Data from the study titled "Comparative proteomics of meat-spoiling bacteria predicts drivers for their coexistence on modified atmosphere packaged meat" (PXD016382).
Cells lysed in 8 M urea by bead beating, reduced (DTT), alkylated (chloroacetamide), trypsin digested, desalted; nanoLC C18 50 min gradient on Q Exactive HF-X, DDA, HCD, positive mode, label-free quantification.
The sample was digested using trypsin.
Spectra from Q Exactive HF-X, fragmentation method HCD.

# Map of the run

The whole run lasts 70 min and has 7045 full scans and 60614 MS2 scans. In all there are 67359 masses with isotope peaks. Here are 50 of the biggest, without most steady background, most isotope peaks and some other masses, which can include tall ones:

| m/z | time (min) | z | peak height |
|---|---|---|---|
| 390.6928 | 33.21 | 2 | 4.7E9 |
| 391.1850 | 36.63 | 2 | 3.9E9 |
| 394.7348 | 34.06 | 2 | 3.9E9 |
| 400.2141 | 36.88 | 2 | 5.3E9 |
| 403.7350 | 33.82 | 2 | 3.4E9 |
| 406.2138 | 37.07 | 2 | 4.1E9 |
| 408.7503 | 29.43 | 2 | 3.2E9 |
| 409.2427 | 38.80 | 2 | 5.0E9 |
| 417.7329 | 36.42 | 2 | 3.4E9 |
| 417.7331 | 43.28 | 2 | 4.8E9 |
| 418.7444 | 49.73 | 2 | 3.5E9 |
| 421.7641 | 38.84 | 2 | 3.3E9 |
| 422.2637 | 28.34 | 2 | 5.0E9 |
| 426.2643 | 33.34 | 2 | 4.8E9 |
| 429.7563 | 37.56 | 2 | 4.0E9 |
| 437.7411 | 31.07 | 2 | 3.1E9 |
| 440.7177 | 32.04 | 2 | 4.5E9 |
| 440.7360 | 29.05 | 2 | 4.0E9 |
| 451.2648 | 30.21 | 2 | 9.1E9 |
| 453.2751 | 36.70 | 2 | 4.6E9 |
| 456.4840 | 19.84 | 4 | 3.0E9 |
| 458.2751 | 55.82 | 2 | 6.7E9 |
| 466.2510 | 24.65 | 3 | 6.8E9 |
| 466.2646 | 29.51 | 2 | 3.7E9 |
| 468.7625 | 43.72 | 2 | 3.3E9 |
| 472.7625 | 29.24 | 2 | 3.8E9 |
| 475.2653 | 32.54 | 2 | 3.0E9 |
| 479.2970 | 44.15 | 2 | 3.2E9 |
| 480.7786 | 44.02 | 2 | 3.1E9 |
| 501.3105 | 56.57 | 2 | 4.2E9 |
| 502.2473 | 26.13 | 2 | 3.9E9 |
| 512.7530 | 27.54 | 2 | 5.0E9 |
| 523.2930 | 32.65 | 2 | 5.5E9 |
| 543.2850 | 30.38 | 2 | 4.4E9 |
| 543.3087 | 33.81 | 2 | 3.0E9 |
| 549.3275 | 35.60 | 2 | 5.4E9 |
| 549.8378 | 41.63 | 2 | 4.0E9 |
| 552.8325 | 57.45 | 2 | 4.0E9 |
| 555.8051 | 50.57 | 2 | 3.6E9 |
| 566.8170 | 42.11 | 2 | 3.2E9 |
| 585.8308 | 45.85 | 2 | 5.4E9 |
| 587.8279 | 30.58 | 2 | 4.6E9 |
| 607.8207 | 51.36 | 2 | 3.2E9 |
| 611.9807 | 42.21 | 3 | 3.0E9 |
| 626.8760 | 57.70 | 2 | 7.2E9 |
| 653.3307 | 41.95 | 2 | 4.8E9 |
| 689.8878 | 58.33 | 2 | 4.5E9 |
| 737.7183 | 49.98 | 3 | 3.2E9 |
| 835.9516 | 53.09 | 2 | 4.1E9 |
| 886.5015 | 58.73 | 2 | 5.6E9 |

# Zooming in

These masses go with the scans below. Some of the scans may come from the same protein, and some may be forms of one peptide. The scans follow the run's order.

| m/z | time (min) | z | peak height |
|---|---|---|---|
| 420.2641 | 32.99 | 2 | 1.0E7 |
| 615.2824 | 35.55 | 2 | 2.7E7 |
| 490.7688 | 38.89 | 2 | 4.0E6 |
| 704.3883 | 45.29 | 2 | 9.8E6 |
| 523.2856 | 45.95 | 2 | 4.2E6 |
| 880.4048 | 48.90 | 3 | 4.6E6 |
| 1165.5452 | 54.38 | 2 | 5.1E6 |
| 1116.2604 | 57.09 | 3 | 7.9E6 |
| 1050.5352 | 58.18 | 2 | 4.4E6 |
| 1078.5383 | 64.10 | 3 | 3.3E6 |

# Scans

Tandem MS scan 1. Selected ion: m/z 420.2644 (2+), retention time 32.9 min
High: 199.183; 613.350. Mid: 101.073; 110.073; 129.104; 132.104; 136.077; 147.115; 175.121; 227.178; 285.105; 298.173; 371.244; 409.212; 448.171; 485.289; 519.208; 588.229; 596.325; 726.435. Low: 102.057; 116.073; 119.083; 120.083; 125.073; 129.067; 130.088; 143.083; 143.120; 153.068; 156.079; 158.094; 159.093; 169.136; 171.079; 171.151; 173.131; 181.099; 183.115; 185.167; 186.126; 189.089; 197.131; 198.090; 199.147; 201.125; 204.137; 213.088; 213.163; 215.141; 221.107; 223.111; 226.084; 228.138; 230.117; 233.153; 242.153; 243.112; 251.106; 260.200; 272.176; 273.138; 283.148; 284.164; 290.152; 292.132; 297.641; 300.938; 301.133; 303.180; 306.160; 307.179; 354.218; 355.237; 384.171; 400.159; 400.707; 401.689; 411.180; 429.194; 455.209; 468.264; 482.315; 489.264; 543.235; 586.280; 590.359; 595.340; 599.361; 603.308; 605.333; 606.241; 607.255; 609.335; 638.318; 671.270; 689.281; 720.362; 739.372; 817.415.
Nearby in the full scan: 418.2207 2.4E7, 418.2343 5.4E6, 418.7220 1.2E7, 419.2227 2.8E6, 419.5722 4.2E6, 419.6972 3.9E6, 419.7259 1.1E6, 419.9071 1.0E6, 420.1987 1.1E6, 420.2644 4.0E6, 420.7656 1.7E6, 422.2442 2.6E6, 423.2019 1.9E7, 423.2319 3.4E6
Matched peaks:
y5: 613.350
a2: 199.183
y4: 485.289
y3: 371.244
y1: 175.121
Imm-Q: 101.073
y5-NH3: 596.325
b2: 227.178
y6: 726.435
y3-NH3: 354.218
y4-NH3: 468.264
y5++: 307.179
y1-NH3: 158.094
b3: 355.237
Interpretation: LIQNPVR
Reliability: confident, 98%
Protein: Sucrose-6-phosphate hydrolase (KIJ12_03885, A0A9Q3SXC1)

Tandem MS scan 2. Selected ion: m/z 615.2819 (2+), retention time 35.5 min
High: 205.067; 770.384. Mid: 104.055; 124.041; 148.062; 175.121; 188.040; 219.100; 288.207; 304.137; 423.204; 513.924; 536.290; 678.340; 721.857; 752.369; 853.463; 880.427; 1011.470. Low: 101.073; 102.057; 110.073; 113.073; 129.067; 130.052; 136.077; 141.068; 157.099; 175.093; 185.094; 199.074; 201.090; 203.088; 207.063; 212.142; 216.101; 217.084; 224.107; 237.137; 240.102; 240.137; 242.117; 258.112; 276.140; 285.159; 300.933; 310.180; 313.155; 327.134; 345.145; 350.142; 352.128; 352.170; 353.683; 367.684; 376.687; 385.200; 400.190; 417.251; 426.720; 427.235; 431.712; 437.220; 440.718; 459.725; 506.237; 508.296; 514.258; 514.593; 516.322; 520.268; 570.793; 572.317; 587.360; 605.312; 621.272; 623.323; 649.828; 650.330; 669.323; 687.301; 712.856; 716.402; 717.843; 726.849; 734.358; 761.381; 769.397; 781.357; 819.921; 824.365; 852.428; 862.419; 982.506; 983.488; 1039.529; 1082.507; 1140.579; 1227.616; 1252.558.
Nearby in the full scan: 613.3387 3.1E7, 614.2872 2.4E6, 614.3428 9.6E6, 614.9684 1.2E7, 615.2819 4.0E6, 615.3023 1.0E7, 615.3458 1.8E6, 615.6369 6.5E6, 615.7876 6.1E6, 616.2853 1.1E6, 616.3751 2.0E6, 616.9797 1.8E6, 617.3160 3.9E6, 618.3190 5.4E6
Matched peaks:
b8: 880.427
y2: 219.100
y1: 148.062
Imm-M: 104.055
b5: 536.290
b4: 423.204
b7: 752.369
b9: 1011.470
b8++: 440.718
internal SEQ: 345.145
b6: 623.323
b2: 237.137
Imm-E: 102.057
Imm-Q: 101.073
b6-H2O: 605.312
b7++: 376.687
y1-H2O: 130.052
y2-H2O: 201.090
y3: 350.142
b3: 352.170
b7-H2O: 734.358
b7-H2O++: 367.684
a5: 508.296
b8-H2O: 862.419
Imm-H: 110.073
b10: 1082.507
b9++: 506.237
internal HDAI: 437.220
a8: 852.428
b8-H2O++: 431.712
internal SEQ-H2O: 327.134
Interpretation: VHDAISEQMAE
Reliability: fairly confident, 90%
Protein: LCP family protein (KIJ12_02050, A0A9Q3XSE9)
Probable second peptide in the scan: GM[Oxidation]VPSGASTGEHEAVELR/3 at m/z 614.97, with y1 175.121, b2 205.067, y2 288.207, b3 304.137, y3 417.251, y4 516.322, y5 587.360, y6 716.402, y7 853.463, y8 982.506, y9 1039.529, y10 1140.579, y11 1227.616

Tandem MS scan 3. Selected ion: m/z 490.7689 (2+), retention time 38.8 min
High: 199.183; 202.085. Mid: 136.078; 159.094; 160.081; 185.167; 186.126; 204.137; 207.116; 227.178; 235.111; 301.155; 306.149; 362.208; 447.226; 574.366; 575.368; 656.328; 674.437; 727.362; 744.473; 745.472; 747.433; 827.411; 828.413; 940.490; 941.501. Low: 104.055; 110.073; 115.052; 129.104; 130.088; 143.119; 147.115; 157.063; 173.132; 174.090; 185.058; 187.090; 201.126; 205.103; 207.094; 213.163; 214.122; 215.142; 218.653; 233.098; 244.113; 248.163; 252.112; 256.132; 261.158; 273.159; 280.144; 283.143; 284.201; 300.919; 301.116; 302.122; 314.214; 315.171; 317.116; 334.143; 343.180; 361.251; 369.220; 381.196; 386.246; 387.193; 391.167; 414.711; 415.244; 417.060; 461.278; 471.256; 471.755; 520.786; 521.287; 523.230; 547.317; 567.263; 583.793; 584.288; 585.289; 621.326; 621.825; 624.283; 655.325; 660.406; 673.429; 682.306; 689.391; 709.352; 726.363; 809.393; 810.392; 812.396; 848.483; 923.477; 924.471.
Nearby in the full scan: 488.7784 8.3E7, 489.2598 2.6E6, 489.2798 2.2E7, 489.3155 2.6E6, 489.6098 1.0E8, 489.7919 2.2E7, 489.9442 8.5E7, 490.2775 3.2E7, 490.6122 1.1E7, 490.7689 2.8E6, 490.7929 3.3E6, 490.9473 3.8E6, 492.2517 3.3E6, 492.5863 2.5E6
Matched peaks:
y7: 747.433
Imm-M: 104.055
a2: 205.103
y1-H2O: 129.104
y1: 147.115
y5: 547.317
y8: 848.483
b2: 233.098
y2: 248.163
y1-NH3: 130.088
y6: 660.406
y3: 361.251
b3-H2O: 302.122
Interpretation: MTSIGEITK at M+1
Reliability: fairly confident, 90%
Protein: Sucrose-6-phosphate hydrolase (KIJ12_03885, A0A9Q3SXC1)

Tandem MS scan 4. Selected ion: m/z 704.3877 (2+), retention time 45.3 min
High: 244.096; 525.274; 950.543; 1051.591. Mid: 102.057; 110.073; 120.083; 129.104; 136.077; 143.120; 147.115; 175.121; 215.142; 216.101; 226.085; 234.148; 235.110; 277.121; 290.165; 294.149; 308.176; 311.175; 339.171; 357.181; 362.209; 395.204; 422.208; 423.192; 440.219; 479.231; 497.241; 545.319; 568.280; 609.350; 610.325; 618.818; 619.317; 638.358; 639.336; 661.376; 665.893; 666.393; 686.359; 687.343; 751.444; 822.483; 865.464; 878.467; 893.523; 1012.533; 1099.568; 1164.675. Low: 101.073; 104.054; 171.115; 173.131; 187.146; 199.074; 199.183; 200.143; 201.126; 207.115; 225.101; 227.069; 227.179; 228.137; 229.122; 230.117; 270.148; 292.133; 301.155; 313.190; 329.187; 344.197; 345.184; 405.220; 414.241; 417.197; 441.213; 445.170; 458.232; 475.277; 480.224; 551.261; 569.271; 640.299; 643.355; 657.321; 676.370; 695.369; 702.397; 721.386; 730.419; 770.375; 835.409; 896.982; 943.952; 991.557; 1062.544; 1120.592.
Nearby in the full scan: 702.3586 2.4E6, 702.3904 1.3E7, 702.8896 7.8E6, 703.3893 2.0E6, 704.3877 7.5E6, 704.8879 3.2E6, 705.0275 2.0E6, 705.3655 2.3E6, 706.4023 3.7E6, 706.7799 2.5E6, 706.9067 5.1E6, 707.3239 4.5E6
Matched peaks:
b2: 244.096
y9: 950.543
y4: 525.274
y10: 1051.591
b2-H2O: 226.085
y7: 822.483
y5: 638.358
y6: 751.444
b3: 357.181
y2: 234.148
y3: 362.209
b4-H2O: 440.219
b3-H2O: 339.171
y8: 893.523
a1: 102.057
Imm-Y: 136.077
y11: 1164.675
internal LT: 215.142
y1-H2O: 129.104
b6-H2O: 568.280
y1: 147.115
b5-H2O: 497.241
a2: 216.101
internal II-CO: 199.183
internal GAAI: 313.190
y3-H2O: 344.197
y3-NH3: 345.184
internal II: 227.179
internal NL: 228.137
Imm-Q: 101.073
internal NL-CO: 200.143
internal YQ: 292.133
b4: 458.232
b7-NH3: 640.299
internal IYQ: 405.220
b2-NH3: 227.069
internal TGAA: 301.155
a3: 329.187
internal LT-CO: 187.146
internal TGA: 230.117
Interpretation: ENLTGAAIIYQSK
Reliability: confident, 99%
Protein: Sucrose-6-phosphate hydrolase (KIJ12_03885, A0A9Q3SXC1)

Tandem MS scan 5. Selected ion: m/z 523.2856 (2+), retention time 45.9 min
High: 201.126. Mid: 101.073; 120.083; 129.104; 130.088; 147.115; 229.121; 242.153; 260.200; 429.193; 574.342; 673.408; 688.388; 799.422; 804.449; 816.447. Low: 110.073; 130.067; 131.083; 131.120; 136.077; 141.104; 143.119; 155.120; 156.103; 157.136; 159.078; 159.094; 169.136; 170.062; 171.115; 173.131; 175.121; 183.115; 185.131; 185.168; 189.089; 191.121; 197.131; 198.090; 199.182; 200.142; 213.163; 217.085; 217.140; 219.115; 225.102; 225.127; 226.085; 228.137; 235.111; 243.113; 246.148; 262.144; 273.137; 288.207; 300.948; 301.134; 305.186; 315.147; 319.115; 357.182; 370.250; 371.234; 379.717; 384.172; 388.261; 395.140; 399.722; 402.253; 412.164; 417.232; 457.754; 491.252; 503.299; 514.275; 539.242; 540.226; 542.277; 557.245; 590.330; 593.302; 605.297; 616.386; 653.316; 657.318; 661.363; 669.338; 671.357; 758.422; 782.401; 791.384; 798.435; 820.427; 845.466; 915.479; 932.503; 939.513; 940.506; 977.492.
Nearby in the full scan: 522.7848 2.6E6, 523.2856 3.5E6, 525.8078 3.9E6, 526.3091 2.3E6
Matched peaks:
a2: 201.126
y5: 688.388
y1: 147.115
Imm-Q: 101.073
y6-NH3: 799.422
y6: 816.447
internal LQ: 242.153
y1-H2O: 129.104
y2: 260.200
b2: 229.121
y4: 574.342
y1-NH3: 130.088
internal QNW: 429.193
y3: 388.261
y3-NH3: 371.234
Imm-W: 159.094
internal WQ: 315.147
internal QN: 243.113
internal NW: 301.134
y3-H2O: 370.250
y5-NH3: 671.357
b3: 357.182
p-NH3++: 514.275
internal LQNW: 542.277
internal NW-CO: 273.137
Interpretation: DLQNWQLK at M+1
Reliability: confident, 99%
Protein: Sucrose-6-phosphate hydrolase (KIJ12_03885, A0A9Q3SXC1)

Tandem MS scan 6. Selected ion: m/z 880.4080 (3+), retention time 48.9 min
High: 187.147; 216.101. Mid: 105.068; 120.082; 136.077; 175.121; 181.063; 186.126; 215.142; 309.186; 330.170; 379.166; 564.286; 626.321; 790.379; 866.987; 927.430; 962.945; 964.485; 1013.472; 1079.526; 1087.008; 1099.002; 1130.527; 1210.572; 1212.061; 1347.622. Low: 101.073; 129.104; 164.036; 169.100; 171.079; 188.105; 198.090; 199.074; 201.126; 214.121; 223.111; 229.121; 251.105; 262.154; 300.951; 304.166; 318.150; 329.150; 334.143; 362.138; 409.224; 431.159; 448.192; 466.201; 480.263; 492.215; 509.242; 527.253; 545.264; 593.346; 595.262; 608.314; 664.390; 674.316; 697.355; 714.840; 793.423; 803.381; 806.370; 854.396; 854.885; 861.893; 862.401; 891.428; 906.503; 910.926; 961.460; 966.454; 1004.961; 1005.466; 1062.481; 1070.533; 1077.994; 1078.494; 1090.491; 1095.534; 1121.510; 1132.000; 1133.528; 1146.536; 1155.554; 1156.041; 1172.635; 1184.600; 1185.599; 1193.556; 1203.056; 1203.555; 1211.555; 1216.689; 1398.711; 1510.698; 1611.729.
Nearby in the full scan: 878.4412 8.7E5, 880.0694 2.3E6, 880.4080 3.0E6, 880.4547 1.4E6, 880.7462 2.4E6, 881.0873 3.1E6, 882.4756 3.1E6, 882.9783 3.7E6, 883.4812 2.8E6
Matched peaks:
b2: 216.101
y21++: 1212.061
y20++: 1130.527
y18++: 1013.472
y19++: 1087.008
y17++: 962.945
Imm-F: 120.082
b3: 379.166
y9: 964.485
y12: 1347.622
Imm-Y: 136.077
y1: 175.121
y11: 1210.572
y10: 1079.526
y16++: 927.430
b2-NH3: 199.074
y4: 480.263
y21-NH3++: 1203.555
y3: 409.224
y7: 793.423
y18-NH3++ 13C: 1005.466
b4-H2O: 448.192
y6: 664.390
y15-NH3++ 13C: 862.401
y13: 1510.698
y19-NH3++: 1078.494
y21-H2O++: 1203.056
a2: 188.105
internal YS: 251.105
Imm-Q: 101.073
y10-NH3: 1062.481
y2: 262.154
y18-NH3++: 1004.961
y14++: 806.370
y5: 593.346
y20-H2O++: 1121.510
y15-NH3++: 861.893
y12++: 674.316
b4: 466.201
b3-NH3: 362.138
b2-H2O: 198.090
internal YS-CO: 223.111
b5-H2O: 595.262
y19-H2O++: 1077.994
y11-NH3: 1193.556
y14: 1611.729
Interpretation: SQYSFTANQTYHMDGNEALAFSR at M+1
Reliability: confident, 99%
Protein: LCP family protein (KIJ12_02050, A0A9Q3XSE9)

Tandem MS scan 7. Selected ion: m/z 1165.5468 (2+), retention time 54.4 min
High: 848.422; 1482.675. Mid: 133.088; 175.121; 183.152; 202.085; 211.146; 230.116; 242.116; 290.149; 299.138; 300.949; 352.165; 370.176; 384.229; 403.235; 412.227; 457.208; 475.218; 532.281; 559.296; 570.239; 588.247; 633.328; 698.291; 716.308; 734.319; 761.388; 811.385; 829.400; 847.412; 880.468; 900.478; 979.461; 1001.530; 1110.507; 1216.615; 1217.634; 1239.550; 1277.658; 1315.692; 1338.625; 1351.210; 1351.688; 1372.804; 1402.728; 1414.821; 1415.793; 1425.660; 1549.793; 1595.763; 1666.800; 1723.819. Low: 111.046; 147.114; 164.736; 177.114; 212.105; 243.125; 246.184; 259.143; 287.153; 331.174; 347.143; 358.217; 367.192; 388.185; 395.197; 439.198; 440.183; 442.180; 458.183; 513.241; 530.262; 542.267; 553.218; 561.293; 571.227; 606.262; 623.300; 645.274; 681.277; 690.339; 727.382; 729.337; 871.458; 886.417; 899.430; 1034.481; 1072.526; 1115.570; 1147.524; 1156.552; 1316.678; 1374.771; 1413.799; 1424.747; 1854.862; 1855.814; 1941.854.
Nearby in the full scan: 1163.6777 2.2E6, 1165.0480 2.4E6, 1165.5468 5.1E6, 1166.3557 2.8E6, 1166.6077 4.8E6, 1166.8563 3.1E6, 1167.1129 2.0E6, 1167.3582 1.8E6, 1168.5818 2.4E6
Matched peaks:
y13: 1482.675
y7: 848.422
y10: 1239.550
y14: 1595.763
y1: 175.121
y9: 1110.507
y16: 1723.819
y8: 979.461
y12: 1425.660
b9-H2O: 829.400
y11: 1338.625
y5: 633.328
y2: 290.149
internal TQ: 230.116
b8-H2O: 716.308
y4: 532.281
b8: 734.319
y6: 761.388
y3: 403.235
b6-H2O: 588.247
y15: 1666.800
b3-H2O: 242.116
b5-H2O: 457.208
b9: 847.412
b5: 475.218
b4-H2O: 370.176
b6: 606.262
y17: 1854.862
internal TQ-H2O: 212.105
b7-H2O: 645.274
internal QSM: 347.143
b12-H2O: 1072.526
b10-H2O: 886.417
b4: 388.185
Interpretation: GTTQSMGALGSVEMMSQTEIDR at M+1
Reliability: confident, 99%
Protein: LCP family protein (KIJ12_02050, A0A9Q3XSE9)

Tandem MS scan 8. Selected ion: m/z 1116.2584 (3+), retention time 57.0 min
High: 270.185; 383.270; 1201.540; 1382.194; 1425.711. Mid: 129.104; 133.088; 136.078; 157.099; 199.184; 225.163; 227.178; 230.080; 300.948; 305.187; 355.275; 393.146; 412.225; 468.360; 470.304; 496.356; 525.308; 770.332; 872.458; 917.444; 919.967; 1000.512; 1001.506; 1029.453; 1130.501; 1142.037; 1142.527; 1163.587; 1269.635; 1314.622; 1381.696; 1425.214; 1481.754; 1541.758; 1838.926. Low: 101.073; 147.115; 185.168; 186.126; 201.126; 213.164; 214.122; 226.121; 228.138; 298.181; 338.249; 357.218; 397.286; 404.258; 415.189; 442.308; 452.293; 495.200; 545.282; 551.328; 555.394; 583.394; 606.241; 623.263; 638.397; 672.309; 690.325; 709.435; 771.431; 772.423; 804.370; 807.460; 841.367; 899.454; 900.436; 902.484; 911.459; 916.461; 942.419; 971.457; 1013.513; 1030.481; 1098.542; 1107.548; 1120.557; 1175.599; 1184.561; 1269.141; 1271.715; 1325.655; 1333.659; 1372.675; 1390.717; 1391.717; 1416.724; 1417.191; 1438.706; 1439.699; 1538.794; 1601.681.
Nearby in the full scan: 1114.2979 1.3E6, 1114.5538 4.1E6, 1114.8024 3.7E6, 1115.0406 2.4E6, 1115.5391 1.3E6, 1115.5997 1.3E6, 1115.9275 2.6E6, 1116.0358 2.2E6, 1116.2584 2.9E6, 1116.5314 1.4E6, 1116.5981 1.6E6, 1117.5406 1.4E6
Matched peaks:
b3: 270.185
b4: 383.270
y25++: 1425.711
y24++: 1382.194
Imm-Y: 136.078
a4: 355.275
b5: 496.356
y10: 1163.587
y3: 305.187
y9: 1000.512
a2: 129.104
b2: 157.099
y22++: 1269.635
y8: 872.458
a5: 468.360
b6: 583.394
y5: 551.328
y20++: 1184.561
y27++: 1538.794
y4: 404.258
y25-NH3++: 1417.191
y19++: 1120.557
y12 13C: 1391.717
y23++: 1333.659
a6: 555.394
y12: 1390.717
y1: 147.115
internal ISP: 298.181
Imm-Q: 101.073
Interpretation: GVLLISPQGLQAEN[Deamidated]DKYQNIYQTGYFVGTK at M+1
Reliability: doubtful, 30%
Other possibilities: GVLLISPQGLQAENDKYQNIYQTGYFVGTK at M+2 [doubtful, 25%]; GVLLISPQGLQAENDKYQN[Deamidated]IYQTGYFVGTK at M+1 [doubtful, 15%]; GVLLISPQGLQAENDKYQ[Deamidated]NIYQTGYFVGTK at M+1 [doubtful, 10%]; anything else [doubtful, 20%]
Either deamidation, or the instrument picked a heavier isotope.
Protein: Sucrose-6-phosphate hydrolase (KIJ12_03885, A0A9Q3SXC1)

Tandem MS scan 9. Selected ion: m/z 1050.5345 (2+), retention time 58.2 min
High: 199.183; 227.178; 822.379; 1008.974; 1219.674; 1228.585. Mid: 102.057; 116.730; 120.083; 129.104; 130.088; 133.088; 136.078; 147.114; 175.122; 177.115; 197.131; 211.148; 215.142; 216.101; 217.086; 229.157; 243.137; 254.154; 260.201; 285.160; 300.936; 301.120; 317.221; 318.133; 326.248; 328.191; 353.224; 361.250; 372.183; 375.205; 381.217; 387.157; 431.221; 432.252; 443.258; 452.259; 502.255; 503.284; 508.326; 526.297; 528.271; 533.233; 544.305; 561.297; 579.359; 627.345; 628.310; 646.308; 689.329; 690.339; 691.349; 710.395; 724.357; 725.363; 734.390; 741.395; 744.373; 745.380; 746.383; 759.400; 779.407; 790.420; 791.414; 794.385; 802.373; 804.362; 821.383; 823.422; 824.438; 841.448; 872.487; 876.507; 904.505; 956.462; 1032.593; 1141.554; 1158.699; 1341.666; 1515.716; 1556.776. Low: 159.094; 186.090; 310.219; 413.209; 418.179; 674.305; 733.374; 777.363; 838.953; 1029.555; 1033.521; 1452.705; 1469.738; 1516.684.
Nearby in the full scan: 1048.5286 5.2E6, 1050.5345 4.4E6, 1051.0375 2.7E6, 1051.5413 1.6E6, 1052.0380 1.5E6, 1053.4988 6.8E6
Matched peaks: no ion series assigned
Interpretation: no confident match

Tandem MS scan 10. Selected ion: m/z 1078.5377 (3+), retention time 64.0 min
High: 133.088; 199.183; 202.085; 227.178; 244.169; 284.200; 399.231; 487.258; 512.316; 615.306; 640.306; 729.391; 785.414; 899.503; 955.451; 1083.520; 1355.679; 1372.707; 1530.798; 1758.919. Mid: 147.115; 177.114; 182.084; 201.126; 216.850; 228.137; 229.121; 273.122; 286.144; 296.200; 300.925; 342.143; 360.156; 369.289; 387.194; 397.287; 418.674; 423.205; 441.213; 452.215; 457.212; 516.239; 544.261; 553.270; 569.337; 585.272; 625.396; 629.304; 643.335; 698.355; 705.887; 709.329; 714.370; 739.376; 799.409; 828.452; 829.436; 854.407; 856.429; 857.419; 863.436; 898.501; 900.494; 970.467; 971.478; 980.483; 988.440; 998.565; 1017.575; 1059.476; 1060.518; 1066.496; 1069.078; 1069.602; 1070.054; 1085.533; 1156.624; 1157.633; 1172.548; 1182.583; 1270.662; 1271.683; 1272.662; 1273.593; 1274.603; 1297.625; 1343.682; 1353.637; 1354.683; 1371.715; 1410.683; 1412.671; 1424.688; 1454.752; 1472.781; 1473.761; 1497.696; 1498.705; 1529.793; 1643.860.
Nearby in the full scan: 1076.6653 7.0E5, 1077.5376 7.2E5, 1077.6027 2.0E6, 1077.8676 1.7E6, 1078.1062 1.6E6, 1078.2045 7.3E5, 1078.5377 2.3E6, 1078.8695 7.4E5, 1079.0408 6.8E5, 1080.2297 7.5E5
Matched peaks:
y6: 640.306
y10: 1083.520
y9: 955.451
b2: 202.085
b4-H2O: 342.143
b5-H2O: 441.213
y14 13C: 1498.705
b3: 273.122
b4: 360.156
y1: 147.115
y14: 1497.696
y11: 1182.583
y7: 739.376
y10-NH3: 1066.496
y8: 854.407
y5: 553.270
b8-H2O: 698.355
y13: 1410.683
y16++: 856.429
b7-H2O: 585.272
y20++: 1070.054
b9: 863.436
b13-H2O: 1274.603
Interpretation: NSASVGSLFNDSLLNTLSNNVQTDVSTSSMK at M+3
Reliability: fairly confident, 85%
Other possibilities: NSASVGSLFNDSLLN[Deamidated]TLSNNVQTDVSTSSMK at M+2 [doubtful, 5%]
Either deamidation, or the instrument picked a heavier isotope.
Protein: LCP family protein (KIJ12_02050, A0A9Q3XSE9)

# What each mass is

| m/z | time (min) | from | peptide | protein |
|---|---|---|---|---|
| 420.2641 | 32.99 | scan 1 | LIQNPVR | Sucrose-6-phosphate hydrolase (A0A9Q3SXC1) |
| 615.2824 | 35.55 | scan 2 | VHDAISEQMAE | LCP family protein (A0A9Q3XSE9) |
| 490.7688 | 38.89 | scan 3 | MTSIGEITK at M+1 | Sucrose-6-phosphate hydrolase (A0A9Q3SXC1) |
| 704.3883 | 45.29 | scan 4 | ENLTGAAIIYQSK | Sucrose-6-phosphate hydrolase (A0A9Q3SXC1) |
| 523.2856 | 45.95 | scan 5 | DLQNWQLK at M+1 | Sucrose-6-phosphate hydrolase (A0A9Q3SXC1) |
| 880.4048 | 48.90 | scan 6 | SQYSFTANQTYHMDGNEALAFSR at M+1 | LCP family protein (A0A9Q3XSE9) |
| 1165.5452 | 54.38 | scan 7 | GTTQSMGALGSVEMMSQTEIDR at M+1 | LCP family protein (A0A9Q3XSE9) |
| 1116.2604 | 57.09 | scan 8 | GVLLISPQGLQAEN[Deamidated]DKYQNIYQTGYFVGTK at M+1 (uncertain) | Sucrose-6-phosphate hydrolase (A0A9Q3SXC1) |
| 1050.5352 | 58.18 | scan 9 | unlabelled | - |
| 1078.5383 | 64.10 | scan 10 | NSASVGSLFNDSLLNTLSNNVQTDVSTSSMK at M+3 | LCP family protein (A0A9Q3XSE9) |

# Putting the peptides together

- Scans 1, 3, 4, 5 and 8: 5 peptides of Sucrose-6-phosphate hydrolase (KIJ12_03885, A0A9Q3SXC1). These scans cover residues 152-160, 198-218, 244-273 and 345-351 of its 500 residues.
- Scans 2, 6, 7 and 10: 4 peptides of LCP family protein (KIJ12_02050, A0A9Q3XSE9). These scans cover residues 199-221, 247-277 and 297-329 of its 329 residues.